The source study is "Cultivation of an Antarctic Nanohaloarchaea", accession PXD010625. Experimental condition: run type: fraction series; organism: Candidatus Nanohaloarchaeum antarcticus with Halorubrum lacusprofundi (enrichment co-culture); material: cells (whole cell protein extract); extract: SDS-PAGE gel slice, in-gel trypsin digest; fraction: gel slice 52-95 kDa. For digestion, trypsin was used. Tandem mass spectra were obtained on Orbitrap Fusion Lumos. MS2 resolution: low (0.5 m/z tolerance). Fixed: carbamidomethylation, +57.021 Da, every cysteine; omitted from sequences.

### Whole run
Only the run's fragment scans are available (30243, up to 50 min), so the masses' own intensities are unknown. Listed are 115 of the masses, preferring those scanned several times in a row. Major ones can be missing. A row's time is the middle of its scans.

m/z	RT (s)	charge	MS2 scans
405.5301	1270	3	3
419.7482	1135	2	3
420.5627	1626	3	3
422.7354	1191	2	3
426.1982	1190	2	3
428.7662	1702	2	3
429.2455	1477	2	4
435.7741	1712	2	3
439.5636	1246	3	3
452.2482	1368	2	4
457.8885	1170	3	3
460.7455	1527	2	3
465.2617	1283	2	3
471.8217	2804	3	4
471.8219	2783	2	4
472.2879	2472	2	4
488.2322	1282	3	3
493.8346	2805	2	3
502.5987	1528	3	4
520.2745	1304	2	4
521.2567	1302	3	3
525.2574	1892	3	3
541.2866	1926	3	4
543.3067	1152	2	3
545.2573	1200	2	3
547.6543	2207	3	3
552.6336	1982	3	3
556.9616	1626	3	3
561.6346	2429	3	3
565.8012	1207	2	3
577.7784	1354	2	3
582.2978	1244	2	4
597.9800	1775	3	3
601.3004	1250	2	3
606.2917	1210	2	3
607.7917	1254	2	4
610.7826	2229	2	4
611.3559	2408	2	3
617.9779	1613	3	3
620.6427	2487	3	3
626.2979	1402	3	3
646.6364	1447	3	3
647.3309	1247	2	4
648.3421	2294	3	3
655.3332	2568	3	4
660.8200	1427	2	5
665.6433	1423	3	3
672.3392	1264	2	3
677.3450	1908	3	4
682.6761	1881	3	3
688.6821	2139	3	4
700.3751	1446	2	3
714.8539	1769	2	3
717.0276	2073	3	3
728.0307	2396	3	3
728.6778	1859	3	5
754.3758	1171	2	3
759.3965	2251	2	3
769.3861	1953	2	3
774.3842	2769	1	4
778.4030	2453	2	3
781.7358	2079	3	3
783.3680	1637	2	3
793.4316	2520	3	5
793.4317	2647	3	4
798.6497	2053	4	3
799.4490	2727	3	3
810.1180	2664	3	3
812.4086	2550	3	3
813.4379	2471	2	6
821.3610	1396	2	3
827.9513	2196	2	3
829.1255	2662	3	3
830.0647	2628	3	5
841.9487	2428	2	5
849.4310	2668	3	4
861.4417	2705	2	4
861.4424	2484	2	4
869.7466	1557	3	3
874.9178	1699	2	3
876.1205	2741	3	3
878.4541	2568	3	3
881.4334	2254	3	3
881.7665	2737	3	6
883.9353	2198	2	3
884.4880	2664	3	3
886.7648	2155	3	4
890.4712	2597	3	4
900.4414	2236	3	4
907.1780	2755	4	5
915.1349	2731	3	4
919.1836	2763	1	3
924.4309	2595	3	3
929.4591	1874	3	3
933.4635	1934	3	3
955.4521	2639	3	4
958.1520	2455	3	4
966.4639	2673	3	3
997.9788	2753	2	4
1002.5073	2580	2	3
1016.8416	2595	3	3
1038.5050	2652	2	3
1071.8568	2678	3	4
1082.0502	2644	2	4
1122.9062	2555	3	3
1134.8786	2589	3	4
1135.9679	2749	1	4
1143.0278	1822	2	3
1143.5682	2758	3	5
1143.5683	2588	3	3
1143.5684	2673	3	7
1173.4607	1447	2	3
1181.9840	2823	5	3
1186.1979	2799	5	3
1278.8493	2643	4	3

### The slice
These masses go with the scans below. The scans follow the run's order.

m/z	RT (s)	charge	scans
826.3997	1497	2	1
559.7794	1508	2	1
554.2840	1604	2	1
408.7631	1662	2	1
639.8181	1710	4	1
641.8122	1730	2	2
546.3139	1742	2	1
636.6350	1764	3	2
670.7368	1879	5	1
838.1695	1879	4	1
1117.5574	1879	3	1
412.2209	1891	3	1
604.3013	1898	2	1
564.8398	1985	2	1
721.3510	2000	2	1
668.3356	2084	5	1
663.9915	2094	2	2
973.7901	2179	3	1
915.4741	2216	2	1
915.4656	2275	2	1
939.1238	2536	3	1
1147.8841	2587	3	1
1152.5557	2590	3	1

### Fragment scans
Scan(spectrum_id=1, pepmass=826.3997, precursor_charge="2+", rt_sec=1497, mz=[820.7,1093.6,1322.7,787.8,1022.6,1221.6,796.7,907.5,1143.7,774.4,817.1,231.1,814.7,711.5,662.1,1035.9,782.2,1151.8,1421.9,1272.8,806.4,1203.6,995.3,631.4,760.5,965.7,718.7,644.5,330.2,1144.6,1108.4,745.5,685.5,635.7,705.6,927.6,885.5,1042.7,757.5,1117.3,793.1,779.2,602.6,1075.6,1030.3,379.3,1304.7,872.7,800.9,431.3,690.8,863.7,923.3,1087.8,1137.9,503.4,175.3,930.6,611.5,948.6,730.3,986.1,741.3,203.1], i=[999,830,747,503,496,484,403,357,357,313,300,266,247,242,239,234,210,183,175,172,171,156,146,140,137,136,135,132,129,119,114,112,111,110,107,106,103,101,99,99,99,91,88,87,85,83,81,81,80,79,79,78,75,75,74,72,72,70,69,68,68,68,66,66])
Marked peaks: y4 503.4, y5 +Q 631.4, y6 +E 760.5, y7 +F 907.5, y8 +D 1022.6, y9 +A 1093.6, y10 +Q 1221.6, y10++ 611.5, y11 +T 1322.7, y11++ 662.1, y12 +V 1421.9, y12++ 711.5, b2 +TE 231.1, b3 +V 330.2, b4 +T 431.3, b7 +QAD 745.5, y9-H2O 1075.6, y11-H2O 1304.7, a2 203.1, b11-NH3 or y10-H2O 1203.6
Candidate: TEVTQADFEQAREK
Posterior probability: 0.99

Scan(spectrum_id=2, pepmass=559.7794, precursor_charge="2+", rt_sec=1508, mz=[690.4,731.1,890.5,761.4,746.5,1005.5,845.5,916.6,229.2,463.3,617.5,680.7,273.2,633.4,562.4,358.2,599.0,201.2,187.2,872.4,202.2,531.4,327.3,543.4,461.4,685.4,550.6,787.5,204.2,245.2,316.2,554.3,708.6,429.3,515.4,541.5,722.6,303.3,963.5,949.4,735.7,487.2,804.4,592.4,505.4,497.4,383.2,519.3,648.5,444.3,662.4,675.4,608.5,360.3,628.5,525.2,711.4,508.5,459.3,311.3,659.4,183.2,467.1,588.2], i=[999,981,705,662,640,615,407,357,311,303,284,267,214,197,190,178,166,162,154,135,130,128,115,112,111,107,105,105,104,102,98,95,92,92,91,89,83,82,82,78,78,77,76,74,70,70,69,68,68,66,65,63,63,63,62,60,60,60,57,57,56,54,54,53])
Marked peaks: y2 +GK 204.2, y3 +V 303.3, y4 +C 463.3, y5 +V 562.4, y6 +A 633.4, y7 +G 690.4, y8 +A 761.4, y9 +E 890.5, y10 +D 1005.5, b2 +LD 229.2, b3 +E 358.2, b4 +A 429.3, y2-NH3 187.2, y9-H2O 872.4, a2 201.2
Candidate: LDEAGAVCVGK
Posterior probability: 0.99

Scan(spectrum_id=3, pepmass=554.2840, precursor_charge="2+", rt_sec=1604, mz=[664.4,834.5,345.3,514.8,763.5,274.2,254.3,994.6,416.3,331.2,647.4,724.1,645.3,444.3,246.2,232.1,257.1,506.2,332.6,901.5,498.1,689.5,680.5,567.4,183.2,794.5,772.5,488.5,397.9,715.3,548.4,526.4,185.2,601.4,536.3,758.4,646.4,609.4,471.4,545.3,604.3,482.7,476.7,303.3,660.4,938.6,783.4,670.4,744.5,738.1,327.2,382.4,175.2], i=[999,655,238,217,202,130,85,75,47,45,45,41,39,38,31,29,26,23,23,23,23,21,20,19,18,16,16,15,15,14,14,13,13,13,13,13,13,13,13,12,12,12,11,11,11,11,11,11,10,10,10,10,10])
Marked peaks: y5 664.4, y6 +V 763.5, y7 +A 834.5, y8 +C 994.6, y8++ 498.1, b2 +LC 274.2, b3 +A 345.3, b4 +V 444.3, y5-NH3 647.4, b2-NH3 257.1, a2 246.2, a4 416.3
Candidate: LCAVPTQYR
Posterior probability: 0.99

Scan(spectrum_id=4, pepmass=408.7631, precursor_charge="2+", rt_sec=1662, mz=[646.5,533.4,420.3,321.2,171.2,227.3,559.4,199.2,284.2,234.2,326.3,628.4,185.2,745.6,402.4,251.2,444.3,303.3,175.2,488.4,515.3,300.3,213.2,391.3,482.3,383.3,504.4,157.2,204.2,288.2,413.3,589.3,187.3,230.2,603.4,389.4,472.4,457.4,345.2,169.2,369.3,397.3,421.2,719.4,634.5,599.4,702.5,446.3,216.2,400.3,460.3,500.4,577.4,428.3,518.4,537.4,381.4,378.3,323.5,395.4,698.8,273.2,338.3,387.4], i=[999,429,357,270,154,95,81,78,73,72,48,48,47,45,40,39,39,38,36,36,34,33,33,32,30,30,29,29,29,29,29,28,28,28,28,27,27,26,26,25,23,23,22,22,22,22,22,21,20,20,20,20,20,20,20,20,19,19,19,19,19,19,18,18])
Marked peaks: y2 +SK 234.2, y3 +S 321.2, y4 +V 420.3, y5 +L 533.4, y6 +L 646.5, y7 +V 745.6, b2 +AV 171.2, b3 +L 284.2, b4 +L 397.3, y3-H2O 303.3, y4-H2O 402.4, y6-H2O 628.4, y4 13C 421.2
Candidate: AVLLVSSK
Posterior probability: 0.99

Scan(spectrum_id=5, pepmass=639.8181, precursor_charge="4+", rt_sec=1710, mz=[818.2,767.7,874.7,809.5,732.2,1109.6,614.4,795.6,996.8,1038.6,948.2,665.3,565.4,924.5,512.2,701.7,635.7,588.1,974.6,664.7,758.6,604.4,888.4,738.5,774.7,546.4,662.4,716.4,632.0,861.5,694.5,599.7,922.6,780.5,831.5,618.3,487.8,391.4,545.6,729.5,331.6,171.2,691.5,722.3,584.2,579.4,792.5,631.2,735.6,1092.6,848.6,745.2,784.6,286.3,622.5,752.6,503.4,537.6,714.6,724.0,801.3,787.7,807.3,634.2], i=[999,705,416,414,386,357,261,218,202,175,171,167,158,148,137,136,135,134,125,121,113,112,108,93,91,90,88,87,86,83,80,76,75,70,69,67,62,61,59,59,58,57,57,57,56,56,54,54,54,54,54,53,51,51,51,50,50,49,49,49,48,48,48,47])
Marked peaks: y6 716.4, y7 +D 831.5, y8 +G 888.4, y13++ 732.2, y14++ +A 767.7, y15++ +T 818.2, y16++ +I 874.7, y17++ +F 948.2, y18++ +P 996.8, b5 565.4, b6 +P 662.4, b7 +F 809.5, b8 +I 922.6, b17+++ 614.4, y14+++ or b9++ 512.2, precursor-H2O++++ 635.7
Candidate: SGKYEPFITAPRPSHGDFTYSAK
Posterior probability: 0.90

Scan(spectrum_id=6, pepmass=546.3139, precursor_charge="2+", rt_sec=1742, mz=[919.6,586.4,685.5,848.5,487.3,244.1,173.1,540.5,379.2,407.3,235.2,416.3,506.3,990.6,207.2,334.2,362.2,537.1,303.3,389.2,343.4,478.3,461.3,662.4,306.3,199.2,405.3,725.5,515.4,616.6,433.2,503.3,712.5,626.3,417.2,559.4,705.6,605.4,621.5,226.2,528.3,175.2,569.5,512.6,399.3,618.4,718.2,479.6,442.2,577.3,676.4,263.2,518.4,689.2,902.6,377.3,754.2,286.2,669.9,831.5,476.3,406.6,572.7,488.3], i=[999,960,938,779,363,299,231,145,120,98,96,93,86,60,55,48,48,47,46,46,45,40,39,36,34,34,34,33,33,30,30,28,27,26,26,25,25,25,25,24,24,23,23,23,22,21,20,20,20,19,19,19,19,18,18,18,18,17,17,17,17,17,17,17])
Marked peaks: y1 +R 175.2, y2 +Q 303.3, y3 +I 416.3, y4 +A 487.3, y5 +V 586.4, y6 +V 685.5, y6++ 343.4, y7 +Y 848.5, y8 +A 919.6, y9 +A 990.6, b2 +TA 173.1, b3 +A 244.1, b4 +Y 407.3, b5 +V 506.3, b6 +V 605.4, b7 +A 676.4, y3-NH3 399.3, y5-NH3 569.5, b3-H2O 226.2, b4-H2O 389.2, a4 379.2, a5 478.3, y3 13C 417.2
Candidate: TAAYVVAIQR
Posterior probability: 0.99

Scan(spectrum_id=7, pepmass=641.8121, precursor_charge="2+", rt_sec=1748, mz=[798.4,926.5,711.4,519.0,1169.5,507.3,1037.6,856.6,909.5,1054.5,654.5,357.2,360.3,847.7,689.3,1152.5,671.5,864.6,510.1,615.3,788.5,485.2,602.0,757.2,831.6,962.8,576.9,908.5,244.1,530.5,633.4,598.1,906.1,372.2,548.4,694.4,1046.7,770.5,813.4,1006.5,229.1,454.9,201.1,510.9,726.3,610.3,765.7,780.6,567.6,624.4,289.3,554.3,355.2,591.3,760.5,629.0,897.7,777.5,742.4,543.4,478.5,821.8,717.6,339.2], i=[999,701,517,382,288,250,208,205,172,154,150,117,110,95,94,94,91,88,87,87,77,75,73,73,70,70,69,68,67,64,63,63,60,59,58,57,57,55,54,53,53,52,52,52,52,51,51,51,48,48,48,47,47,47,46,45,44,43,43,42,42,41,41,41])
Marked peaks: y2 +NR 289.3, y3 +A 360.3, y4 +F 507.3, y5 +F 654.5, y6 +G 711.4, y7 +S 798.4, y8 +Q 926.5, y9 +Q 1054.5, y10 +D 1169.5, b2 +ID 229.1, b3 +Q 357.2, b4 +Q 485.2, y6-NH3 694.4, y8-H2O 908.5, y8-NH3 909.5, y9-NH3 1037.6, y9-H2O++ 519.0, y10-NH3 1152.5, b3-H2O 339.2, b5-H2O 554.3, a2 201.1
Candidate: IDQQSGFFANR
Posterior probability: 0.99

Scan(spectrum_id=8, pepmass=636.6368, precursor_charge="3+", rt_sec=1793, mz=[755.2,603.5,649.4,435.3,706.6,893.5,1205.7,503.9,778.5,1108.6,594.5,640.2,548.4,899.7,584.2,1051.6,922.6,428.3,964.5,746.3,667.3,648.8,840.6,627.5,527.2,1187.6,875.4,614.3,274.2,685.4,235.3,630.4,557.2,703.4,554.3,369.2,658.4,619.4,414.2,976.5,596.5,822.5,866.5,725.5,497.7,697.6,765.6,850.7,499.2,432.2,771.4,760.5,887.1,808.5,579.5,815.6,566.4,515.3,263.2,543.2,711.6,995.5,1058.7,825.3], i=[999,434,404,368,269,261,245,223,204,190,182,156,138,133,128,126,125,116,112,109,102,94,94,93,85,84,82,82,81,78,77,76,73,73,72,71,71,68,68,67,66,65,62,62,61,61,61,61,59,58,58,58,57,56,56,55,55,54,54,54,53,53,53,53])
Marked peaks: y3 +PYR 435.3, y4 +I 548.4, y5 +T 649.4, y6 +E 778.5, y7 +D 893.5, y8 +A 964.5, y9 +S 1051.6, y10 +G 1108.6, y11 +P 1205.7, y11++ 603.5, b3 +SAD 274.2, b5 +AS 432.2, b8 +LSA 703.4, y6-H2O 760.5, y11-H2O 1187.6, y11-H2O++ 594.5, y17-H2O++ 866.5, b5-H2O 414.2, b7-H2O 614.3, b8-H2O 685.4
Candidate: SADASLSAPGSADETIPYR
Posterior probability: 0.99

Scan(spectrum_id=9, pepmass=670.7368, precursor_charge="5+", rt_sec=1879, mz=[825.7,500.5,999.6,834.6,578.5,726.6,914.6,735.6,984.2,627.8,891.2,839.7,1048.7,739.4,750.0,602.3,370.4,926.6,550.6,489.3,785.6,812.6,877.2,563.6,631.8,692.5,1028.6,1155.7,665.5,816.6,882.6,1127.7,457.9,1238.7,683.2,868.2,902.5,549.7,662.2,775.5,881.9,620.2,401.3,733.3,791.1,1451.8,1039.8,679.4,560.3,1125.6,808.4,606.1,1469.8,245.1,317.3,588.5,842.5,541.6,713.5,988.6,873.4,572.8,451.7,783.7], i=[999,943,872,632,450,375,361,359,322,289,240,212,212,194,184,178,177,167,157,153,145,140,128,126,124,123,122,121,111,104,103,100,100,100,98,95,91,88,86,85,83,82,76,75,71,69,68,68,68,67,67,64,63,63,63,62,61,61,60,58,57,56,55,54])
Marked peaks: y3 +AAR 317.3, y5 +GD 489.3, y5++ 245.1, y6 +L 602.3, y7 +H 739.4, y7++ 370.4, y8 +Y 902.5, y8++ 451.7, y9 +P 999.6, y9++ 500.5, y11 +GV 1155.7, y11++ 578.5, y14++ +DEV 750.0, y15++ +A 785.6, b6 665.5, b8 +HA 873.4, b9 +D 988.6, b10 +H 1125.6, b10++ 563.6, b11 +I 1238.7, b11++ 620.2, b14 +SGS 1469.8, b14++ 735.6, b16++ +PT 834.6, b17++ +L 891.2, b18++ +A 926.6, b19++ +D 984.2, b20++ +E 1048.7, b14-H2O 1451.8, b16-H2O++ 825.7, b17-H2O++ 881.9, a4 401.3, y12++ or y18+++ 627.8, b14-H2O++ or b21-H2O+++ 726.6
Candidate: VLDTHVHADHISGSPTLADEVGVPYHLGDAAR
Posterior probability: 0.99

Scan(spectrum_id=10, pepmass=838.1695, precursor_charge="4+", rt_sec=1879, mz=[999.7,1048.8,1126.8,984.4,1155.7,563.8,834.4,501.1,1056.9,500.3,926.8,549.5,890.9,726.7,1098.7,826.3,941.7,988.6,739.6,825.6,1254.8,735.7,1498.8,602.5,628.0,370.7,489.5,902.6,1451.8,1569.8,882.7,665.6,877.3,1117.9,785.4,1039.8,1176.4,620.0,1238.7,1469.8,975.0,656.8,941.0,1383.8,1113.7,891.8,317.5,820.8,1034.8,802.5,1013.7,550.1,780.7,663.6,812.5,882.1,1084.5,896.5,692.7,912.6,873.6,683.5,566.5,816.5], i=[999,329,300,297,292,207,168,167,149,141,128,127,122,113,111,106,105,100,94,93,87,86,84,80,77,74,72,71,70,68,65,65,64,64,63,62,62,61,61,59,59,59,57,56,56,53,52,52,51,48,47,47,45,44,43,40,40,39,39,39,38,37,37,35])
Same neutral mass as scan 9, at another charge and at about the same time. Recurring here: scan 9's b20++, y5, y6, y7, y8, y9, y9++ and y11.
Marked peaks: y5 489.5, y6 +L 602.5, y7 +H 739.6, y8 +Y 902.6, y9 +P 999.7, y9++ 500.3, y10 +V 1098.7, y11 +G 1155.7, y12 +V 1254.8, y14 +DE 1498.8, y15 +A 1569.8, y21++ 1056.9, b5 566.5, b6 +V 665.6, b7 +H 802.5, b8 +A 873.6, b9 +D 988.6, b11 +HI 1238.7, b11++ 620.0, b12++ +S 663.6, b14 +GS 1469.8, b14++ 735.7, b18++ 926.8, b19++ +D 984.4, b20++ +E 1048.8, b22++ +VG 1126.8, b23++ +V 1176.4, b16-H2O++ 825.6, b17-H2O++ 882.1, b20-H2O++ 1039.8, b14-H2O++ or b21-H2O+++ 726.7
Candidate: VLDTHVHADHISGSPTLADEVGVPYHLGDAAR
Posterior probability: 0.99

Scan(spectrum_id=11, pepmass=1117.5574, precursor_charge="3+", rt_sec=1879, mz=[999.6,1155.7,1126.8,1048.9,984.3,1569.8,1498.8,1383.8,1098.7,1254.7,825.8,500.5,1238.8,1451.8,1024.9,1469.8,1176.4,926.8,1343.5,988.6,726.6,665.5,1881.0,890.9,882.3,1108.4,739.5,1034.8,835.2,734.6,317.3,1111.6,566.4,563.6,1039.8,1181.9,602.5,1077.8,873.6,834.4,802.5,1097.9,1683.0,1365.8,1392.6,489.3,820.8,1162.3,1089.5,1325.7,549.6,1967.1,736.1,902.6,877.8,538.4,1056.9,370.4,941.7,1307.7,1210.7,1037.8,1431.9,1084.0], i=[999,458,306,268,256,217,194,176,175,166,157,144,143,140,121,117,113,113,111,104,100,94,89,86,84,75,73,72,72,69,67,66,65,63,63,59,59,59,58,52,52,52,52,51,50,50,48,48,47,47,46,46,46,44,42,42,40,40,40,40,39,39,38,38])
Marked peaks: y3 +AAR 317.3, y5 +GD 489.3, y6 +L 602.5, y7 +H 739.5, y7++ 370.4, y8 +Y 902.6, y9 +P 999.6, y9++ 500.5, y10 +V 1098.7, y11 +G 1155.7, y12 +V 1254.7, y13 +E 1383.8, y14 +D 1498.8, y15 +A 1569.8, y16 +L 1683.0, y18 +PT 1881.0, y23++ 1181.9, y26++ +HAD 1343.5, b5 566.4, b6 +V 665.5, b7 +H 802.5, b8 +A 873.6, b9 +D 988.6, b10++ +H 563.6, b11 +I 1238.8, b12 +S 1325.7, b14 +GS 1469.8, b16++ +PT 834.4, b17++ +L 890.9, b18++ +A 926.8, b19 +D 1967.1, b19++ 984.3, b20++ +E 1048.9, b22++ +VG 1126.8, b23++ +V 1176.4, b12-H2O 1307.7, b14-H2O 1451.8, b16-H2O++ 825.8, b17-H2O++ 882.3, a5 538.4, a11 1210.7, b14-H2O++ or b21-H2O+++ 726.6
Candidate: VLDTHVHADHISGSPTLADEVGVPYHLGDAAR via the M+1 peak
Posterior probability: 0.99

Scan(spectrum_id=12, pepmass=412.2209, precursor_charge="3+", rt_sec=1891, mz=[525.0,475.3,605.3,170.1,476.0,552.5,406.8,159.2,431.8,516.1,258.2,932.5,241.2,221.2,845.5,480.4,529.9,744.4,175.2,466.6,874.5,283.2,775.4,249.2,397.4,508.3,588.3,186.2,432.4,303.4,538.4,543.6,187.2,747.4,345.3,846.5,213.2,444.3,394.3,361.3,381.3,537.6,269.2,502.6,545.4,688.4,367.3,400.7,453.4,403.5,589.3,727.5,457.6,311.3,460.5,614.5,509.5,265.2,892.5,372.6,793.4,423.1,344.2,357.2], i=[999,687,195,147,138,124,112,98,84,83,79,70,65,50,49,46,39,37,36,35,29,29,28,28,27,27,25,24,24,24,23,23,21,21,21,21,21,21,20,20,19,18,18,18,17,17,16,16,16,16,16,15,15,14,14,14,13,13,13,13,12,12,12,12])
Marked peaks: y1 +R 175.2, y3 +FW 508.3, y4 +P 605.3, y4++ 303.4, y6++ +TR 431.8, y7++ +S 475.3, y8++ +V 525.0, b7 874.5, y5-NH3 744.4, y6-NH3 845.5, y7-NH3 932.5, y8-H2O++ 516.1, a2 258.2, a3 345.3, imm W 159.2, y6-NH3 13C 846.5
Candidate: WVSTRPFWR
Posterior probability: 0.99

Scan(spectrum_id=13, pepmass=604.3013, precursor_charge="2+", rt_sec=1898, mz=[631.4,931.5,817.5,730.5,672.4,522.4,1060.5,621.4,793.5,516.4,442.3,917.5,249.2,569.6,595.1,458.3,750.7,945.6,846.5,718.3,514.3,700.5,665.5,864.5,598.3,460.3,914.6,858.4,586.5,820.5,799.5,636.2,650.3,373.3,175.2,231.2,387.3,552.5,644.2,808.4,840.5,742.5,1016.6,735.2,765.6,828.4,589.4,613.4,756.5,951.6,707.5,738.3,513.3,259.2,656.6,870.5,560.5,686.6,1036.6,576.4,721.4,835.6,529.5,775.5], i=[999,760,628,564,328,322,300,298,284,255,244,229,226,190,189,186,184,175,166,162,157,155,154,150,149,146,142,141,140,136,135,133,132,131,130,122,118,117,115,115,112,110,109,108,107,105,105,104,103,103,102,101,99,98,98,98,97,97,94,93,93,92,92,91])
Marked peaks: y1 +R 175.2, y3 +VL 387.3, y4 +E 516.4, y5 +D 631.4, y6 +V 730.5, y7 +S 817.5, y8 +N 931.5, b2-H2O 259.2, b3-H2O 373.3, b4-H2O 460.3, a2 249.2
Candidate: EFNSVDEVLR
Posterior probability: 0.99

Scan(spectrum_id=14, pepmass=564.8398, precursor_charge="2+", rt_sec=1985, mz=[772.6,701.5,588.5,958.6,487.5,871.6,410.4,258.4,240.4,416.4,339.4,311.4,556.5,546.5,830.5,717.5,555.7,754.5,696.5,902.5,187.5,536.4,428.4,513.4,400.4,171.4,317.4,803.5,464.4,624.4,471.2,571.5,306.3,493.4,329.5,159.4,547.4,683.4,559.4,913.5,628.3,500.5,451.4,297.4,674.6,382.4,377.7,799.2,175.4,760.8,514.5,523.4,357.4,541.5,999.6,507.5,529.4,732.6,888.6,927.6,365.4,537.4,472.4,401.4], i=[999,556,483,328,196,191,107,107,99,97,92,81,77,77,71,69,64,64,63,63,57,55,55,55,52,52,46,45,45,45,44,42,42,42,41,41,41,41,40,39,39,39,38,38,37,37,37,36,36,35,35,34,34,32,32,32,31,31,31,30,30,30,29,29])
Marked peaks: y1 +R 175.4, y3 +AA 317.4, y4 +V 416.4, y5 +A 487.5, y6 +T 588.5, y7 +L 701.5, y8 +A 772.6, y9 +V 871.6, y10 +S 958.6, b3 +GLS 258.4, b4 +V 357.4, b5 +A 428.4, b6 +L 541.5, y6-NH3 571.5, y7-H2O 683.4, y8-H2O 754.5, b3-H2O 240.4, b4-H2O 339.4, b5-H2O 410.4, b6-H2O 523.4, b7-H2O 624.4, a4 329.5, a5 400.4
Candidate: GLSVALTAVAAR
Posterior probability: 0.99

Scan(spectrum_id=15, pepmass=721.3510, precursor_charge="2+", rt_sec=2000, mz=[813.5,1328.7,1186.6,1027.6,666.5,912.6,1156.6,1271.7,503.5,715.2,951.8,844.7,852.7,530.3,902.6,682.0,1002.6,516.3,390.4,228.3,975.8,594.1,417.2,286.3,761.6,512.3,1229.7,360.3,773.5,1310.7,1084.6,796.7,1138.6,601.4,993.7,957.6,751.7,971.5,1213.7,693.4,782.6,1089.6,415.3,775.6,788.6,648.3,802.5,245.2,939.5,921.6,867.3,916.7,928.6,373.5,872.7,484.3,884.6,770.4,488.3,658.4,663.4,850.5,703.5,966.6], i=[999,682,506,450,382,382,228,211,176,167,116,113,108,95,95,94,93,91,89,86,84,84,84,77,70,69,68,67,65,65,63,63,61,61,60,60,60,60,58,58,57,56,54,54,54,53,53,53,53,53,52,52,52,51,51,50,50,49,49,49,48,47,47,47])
Marked peaks: y3 +QSR 390.4, y4 +L 503.5, y5 +Y 666.5, y6 +F 813.5, y7 +V 912.6, y8 +D 1027.6, y9 +E 1156.6, y10 +D 1271.7, y11 +G 1328.7, b3 +IGD 286.3, b4 +E 415.3, b5 +D 530.3, b8 +VFY 939.5, y2-NH3 245.2, y9-H2O 1138.6, y11-H2O 1310.7, b5-H2O 512.3, a6 601.4
Candidate: IGDEDVFYLQSR
Posterior probability: 0.99

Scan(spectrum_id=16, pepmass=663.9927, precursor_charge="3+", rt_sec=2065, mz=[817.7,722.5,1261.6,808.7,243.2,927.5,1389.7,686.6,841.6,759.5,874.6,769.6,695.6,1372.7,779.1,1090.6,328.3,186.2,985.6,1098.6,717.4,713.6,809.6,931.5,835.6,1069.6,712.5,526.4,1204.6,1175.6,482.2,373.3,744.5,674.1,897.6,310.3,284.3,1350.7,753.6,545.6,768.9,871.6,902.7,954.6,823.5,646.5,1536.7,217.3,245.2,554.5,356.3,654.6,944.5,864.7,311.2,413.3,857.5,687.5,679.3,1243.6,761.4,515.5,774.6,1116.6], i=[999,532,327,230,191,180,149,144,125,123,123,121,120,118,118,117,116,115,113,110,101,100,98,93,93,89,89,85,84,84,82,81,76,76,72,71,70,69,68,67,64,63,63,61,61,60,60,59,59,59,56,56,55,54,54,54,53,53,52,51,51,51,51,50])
Marked peaks: y2 +HK 284.3, y3 +E 413.3, y4 +L 526.4, y5 +W 712.5, y7 +SQ 927.5, y8 +Y 1090.6, y9 +N 1204.6, y10 +G 1261.6, y11 +Q 1389.7, y11++ 695.6, y12 +F 1536.7, y12++ 768.9, y13++ +P 817.7, y15++ +GI 902.7, b2 +GQ 186.2, b3 +G 243.2, b4 +I 356.3, y6-NH3 823.5, y10-H2O 1243.6, y11-NH3 1372.7, y11-H2O++ 686.6, a4 328.3
Candidate: GQGIPFQGNYSQWLEHK via the M+1 peak
Posterior probability: 0.99

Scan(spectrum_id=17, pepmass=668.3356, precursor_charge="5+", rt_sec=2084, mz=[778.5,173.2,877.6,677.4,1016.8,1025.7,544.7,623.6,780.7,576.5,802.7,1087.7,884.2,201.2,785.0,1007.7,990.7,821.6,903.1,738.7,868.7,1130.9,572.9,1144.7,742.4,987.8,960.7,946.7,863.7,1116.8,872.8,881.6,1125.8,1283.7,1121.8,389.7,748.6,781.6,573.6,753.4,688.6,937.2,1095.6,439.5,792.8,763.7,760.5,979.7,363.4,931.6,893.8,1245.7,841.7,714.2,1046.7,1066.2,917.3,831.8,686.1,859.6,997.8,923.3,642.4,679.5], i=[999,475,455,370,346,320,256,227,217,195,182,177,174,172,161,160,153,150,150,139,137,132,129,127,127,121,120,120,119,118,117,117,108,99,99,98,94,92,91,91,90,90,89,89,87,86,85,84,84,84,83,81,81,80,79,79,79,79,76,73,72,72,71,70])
Marked peaks: y5 576.5, y6 +T 677.4, y7 +T 778.5, y8 +V 877.6, y8++ 439.5, y9 +L 990.7, y10 +P 1087.7, y11 +G 1144.7, y11++ 572.9, y12 +T 1245.7, y12++ 623.6, y14++ +TE 738.7, y16++ +GA 802.7, y17++ +Y 884.2, y20++ +KHV 1066.2, y25+++ 917.3, b2 +TV 201.2, b16++ 931.6, b18++ +TE 1046.7, b20++ +TG 1125.8, y7-H2O 760.5, y8-H2O 859.6, b20-H2O++ 1116.8, a2 173.2
Candidate: TVEEEFGWDLKHVYGATETGPLVTTSDAKR via the M+1 peak
Posterior probability: 0.99

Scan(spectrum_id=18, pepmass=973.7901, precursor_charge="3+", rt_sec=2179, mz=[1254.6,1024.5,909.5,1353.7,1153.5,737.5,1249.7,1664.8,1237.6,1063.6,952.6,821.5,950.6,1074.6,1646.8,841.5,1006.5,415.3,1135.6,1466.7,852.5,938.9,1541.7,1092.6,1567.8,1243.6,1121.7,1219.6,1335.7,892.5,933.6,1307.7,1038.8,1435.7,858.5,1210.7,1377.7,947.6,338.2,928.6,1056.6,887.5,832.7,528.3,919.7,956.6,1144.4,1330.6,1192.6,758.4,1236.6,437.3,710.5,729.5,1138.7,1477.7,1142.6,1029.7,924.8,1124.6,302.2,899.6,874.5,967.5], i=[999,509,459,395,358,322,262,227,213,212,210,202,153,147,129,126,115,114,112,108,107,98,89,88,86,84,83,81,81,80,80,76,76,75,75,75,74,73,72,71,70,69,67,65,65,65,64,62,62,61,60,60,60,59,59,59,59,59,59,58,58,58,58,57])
Marked peaks: y2 +YR 338.2, y3 +V 437.3, y6 +GNE 737.5, y7 +D 852.5, y8 +G 909.5, y9 +D 1024.5, y10 +E 1153.5, y11 +T 1254.6, y12 +V 1353.7, y13 +L 1466.7, y14 +T 1567.8, y15 +P 1664.8, b4 415.3, b5 +L 528.3, b8 +GGS 729.5, b11 +FES 1092.6, y8-NH3 892.5, y10-H2O 1135.6, y11-H2O 1236.6, y12-H2O 1335.7, y15-H2O 1646.8, b9-H2O 858.5, b11-H2O 1074.6, b14-H2O 1435.7, b12-H2O or y11-NH3 1237.6
Candidate: ITEALGGSFESYPTLVTEDGDGNEVYR
Posterior probability: 0.99

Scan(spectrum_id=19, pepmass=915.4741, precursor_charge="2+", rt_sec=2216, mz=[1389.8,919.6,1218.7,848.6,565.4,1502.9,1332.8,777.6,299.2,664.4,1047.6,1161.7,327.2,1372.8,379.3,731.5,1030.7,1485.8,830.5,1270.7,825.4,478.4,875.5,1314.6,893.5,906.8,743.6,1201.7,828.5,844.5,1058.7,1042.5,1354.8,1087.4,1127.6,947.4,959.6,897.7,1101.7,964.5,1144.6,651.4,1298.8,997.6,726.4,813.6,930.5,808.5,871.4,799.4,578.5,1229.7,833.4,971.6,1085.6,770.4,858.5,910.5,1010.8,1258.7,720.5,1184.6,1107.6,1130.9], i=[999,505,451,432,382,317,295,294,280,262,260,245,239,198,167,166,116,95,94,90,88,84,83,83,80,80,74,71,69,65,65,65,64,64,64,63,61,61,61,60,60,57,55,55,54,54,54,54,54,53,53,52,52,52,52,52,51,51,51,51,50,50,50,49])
Marked peaks: y3 +FGR 379.3, y4 +V 478.4, y5 +S 565.4, y6 +V 664.4, y7 +L 777.6, y8 +A 848.6, y9 +A 919.6, y10 +Q 1047.6, y11 +N 1161.7, y12 +G 1218.7, y13 +N 1332.8, y14 +G 1389.8, y15 +I 1502.9, b2 +YY 327.2, b8 910.5, y8-H2O 830.5, y10-NH3 1030.7, y11-NH3 1144.6, y12-NH3 1201.7, y14-NH3 1372.8, y15-NH3 1485.8, b6-NH3 651.4, b8-NH3 893.5, b9-NH3 964.5, a2 299.2
Candidate: YYIGNGNQAALVSVFGR via the M+1 peak
Posterior probability: 0.99

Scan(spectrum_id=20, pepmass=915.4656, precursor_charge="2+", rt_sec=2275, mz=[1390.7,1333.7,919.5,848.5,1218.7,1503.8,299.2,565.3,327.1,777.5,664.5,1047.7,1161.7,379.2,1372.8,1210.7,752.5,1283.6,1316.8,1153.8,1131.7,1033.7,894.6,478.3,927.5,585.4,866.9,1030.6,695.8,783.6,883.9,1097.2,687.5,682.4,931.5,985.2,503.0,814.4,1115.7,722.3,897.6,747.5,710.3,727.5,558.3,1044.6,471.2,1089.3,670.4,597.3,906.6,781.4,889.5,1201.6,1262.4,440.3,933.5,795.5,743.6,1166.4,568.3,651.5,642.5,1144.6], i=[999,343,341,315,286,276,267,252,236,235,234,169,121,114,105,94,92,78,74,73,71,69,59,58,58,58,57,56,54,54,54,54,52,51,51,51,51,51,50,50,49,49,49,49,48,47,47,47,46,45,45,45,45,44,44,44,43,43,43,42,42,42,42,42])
Marked peaks: y3 +FGR 379.2, y4 +V 478.3, y5 +S 565.3, y6 +V 664.5, y7 +L 777.5, y8 +A 848.5, y9 +A 919.5, y10 +Q 1047.7, y11 +N 1161.7, y12 +G 1218.7, y13 +N(+0.98) 1333.7, y14 +G 1390.7, y14++ 695.8, y15 +I 1503.8, y15++ 752.5, b2 +YY 327.1, b3 +I 440.3, y10-NH3 1030.6, y11-NH3 1144.6, y12-NH3 1201.6, y13-NH3 1316.8, y14-H2O 1372.8, a2 299.2, precursor-H2O++ 906.6
Candidate: YYIGN(+0.98)GNQAALVSVFGR
Posterior probability: 0.98

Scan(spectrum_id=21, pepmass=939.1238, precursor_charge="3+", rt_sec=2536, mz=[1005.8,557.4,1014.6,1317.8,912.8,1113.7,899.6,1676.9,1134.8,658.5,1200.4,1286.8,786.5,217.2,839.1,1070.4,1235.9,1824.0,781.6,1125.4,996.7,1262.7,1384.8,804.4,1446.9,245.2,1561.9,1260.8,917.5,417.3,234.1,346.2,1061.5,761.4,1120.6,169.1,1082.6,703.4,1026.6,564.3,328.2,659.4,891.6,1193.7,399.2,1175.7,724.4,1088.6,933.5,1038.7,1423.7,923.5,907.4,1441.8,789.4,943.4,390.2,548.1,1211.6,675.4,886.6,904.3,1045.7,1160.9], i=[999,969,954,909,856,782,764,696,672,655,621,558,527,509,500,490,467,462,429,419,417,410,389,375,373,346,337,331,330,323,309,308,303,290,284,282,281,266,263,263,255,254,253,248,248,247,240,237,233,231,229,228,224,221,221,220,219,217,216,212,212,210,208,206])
Marked peaks: y2 +SK 234.1, y5 +PLI 557.4, y6 +T 658.5, y7 +K 786.5, y8 +I 899.6, y9 +D 1014.6, y10 +V 1113.7, y11 +F 1260.8, y12 +G 1317.8, y13 +E 1446.9, y14 +D 1561.9, y14++ 781.6, y15 +D 1676.9, y15++ 839.1, y16 +F 1824.0, y16++ 912.8, y17++ +W 1005.8, y19++ +EE 1134.8, y20++ +M 1200.4, y21++ +A 1235.9, b2 +LM 245.2, b3 +T 346.2, b4 +A 417.3, b3-H2O 328.2, b4-H2O 399.2, b7-NH3 789.4, a2 217.2, y9-H2O or y17-H2O++ 996.7, y18++ or b18-H2O++ 1070.4, precursor-H2O+++ 933.5
Candidate: LMTAMEEWFDDEGFVDIKTPLISK
Posterior probability: 0.99

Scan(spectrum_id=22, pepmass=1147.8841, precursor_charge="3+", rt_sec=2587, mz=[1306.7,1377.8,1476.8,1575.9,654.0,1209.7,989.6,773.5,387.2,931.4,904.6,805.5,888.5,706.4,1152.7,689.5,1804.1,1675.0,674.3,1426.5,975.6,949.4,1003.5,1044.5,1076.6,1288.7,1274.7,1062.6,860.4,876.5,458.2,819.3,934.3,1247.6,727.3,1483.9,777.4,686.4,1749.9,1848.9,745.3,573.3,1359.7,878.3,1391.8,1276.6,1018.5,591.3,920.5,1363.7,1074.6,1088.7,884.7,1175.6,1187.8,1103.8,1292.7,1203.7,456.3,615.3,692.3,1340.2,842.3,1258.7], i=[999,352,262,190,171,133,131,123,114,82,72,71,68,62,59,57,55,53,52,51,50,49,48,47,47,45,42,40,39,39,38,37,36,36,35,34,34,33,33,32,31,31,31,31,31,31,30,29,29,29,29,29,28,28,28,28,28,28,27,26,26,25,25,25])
Marked peaks: y5 615.3, y6 +A 686.4, y7 +S 773.5, y8 +D 888.5, y9 +T 989.6, y10 +Y 1152.7, y11 +G 1209.7, y12 +P 1306.7, y12++ 654.0, y13 +A 1377.8, y13++ 689.5, y14 +V 1476.8, y15 +V 1575.9, y16 +V 1675.0, y17 +E 1804.1, y25++ 1340.2, y27++ +TA 1426.5, y28++ +D 1483.9, b5 591.3, b6 +T 692.3, b8 +AD 878.3, b9 +A 949.4, b10 +I 1062.6, b12 +VD 1276.6, b16++ 884.7, y12-H2O 1288.7, y13-H2O 1359.7, y20-H2O++ 1074.6, b4-H2O 458.2, b5-H2O 573.3, b6-H2O 674.3, b7-H2O 745.3, b9-H2O 931.4, b10-H2O 1044.5, b16-H2O 1749.9, b17-H2O 1848.9
Candidate: ECDADTADAIVDSFKEVVVAPGYTDSALDVLR
Posterior probability: 0.99

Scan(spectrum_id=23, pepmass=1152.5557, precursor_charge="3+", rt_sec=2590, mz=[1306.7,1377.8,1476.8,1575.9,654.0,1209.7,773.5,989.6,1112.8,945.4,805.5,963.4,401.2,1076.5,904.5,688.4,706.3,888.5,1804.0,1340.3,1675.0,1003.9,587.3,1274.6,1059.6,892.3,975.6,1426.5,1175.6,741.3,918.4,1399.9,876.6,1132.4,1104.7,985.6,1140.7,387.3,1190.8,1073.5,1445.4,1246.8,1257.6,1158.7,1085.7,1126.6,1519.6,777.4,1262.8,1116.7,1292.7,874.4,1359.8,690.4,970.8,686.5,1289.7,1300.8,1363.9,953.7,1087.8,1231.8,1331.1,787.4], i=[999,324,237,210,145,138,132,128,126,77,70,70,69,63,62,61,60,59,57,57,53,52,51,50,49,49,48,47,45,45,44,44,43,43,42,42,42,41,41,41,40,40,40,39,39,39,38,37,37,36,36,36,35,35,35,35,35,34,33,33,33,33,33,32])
Compared with scan 22, the neutral mass is about 14.01 Da heavier. The peaks in common include scan 22's y12++, y13, y14, y15, y16, y17, y25++ and y27++. Shifted by that mass: scan 22's b6 to 706.3, b8 to 892.3, b9 to 963.4, b10 to 1076.5.
Marked peaks: y3 +VLR 387.3, y6 +ALD 686.5, y7 +S 773.5, y8 +D 888.5, y9 +T 989.6, y11 +GY 1209.7, y12 +P 1306.7, y12++ 654.0, y13 +A 1377.8, y14 +V 1476.8, y15 +V 1575.9, y16 +V 1675.0, y17 +E 1804.0, y22++ 1190.8, y25++ +DAI 1340.3, y27++ +TA 1426.5, b6 706.3, b7 +A 777.4, b8 +D 892.3, b9 +A 963.4, b10 +I 1076.5, b11 +V 1175.6, y12-NH3 1289.7, y13-H2O 1359.8, b3-H2O 401.2, b5-H2O 587.3, b8-H2O 874.4
Candidate: ECD(+14.02)ADTADAIVDSFKEVVVAPGYTDSALDVLR
Posterior probability: 0.55
Could also be: E(+14.02)CDADTADAIVDSFKEVVVAPGYTDSALDVLR - 0.20; ECDAD(+14.02)TADAIVDSFKEVVVAPGYTDSALDVLR - 0.10
The fragments leave the site open.

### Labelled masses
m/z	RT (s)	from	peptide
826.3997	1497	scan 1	TEVTQADFEQAREK
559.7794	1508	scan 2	LDEAGAVCVGK
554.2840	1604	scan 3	LCAVPTQYR
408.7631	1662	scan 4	AVLLVSSK
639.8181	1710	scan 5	SGKYEPFITAPRPSHGDFTYSAK
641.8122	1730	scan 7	IDQQSGFFANR
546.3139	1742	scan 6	TAAYVVAIQR
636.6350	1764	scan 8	SADASLSAPGSADETIPYR
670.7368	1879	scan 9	VLDTHVHADHISGSPTLADEVGVPYHLGDAAR
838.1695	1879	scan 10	VLDTHVHADHISGSPTLADEVGVPYHLGDAAR
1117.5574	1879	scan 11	VLDTHVHADHISGSPTLADEVGVPYHLGDAAR via the M+1 peak
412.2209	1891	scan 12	WVSTRPFWR
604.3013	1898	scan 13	EFNSVDEVLR
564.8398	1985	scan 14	GLSVALTAVAAR
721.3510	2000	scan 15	IGDEDVFYLQSR
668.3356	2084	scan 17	TVEEEFGWDLKHVYGATETGPLVTTSDAKR via the M+1 peak
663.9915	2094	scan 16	GQGIPFQGNYSQWLEHK via the M+1 peak
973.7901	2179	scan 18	ITEALGGSFESYPTLVTEDGDGNEVYR
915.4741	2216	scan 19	YYIGNGNQAALVSVFGR via the M+1 peak
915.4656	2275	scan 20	YYIGN(+0.98)GNQAALVSVFGR
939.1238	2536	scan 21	LMTAMEEWFDDEGFVDIKTPLISK
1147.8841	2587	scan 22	ECDADTADAIVDSFKEVVVAPGYTDSALDVLR
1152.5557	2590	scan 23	ECD(+14.02)ADTADAIVDSFKEVVVAPGYTDSALDVLR (site uncertain)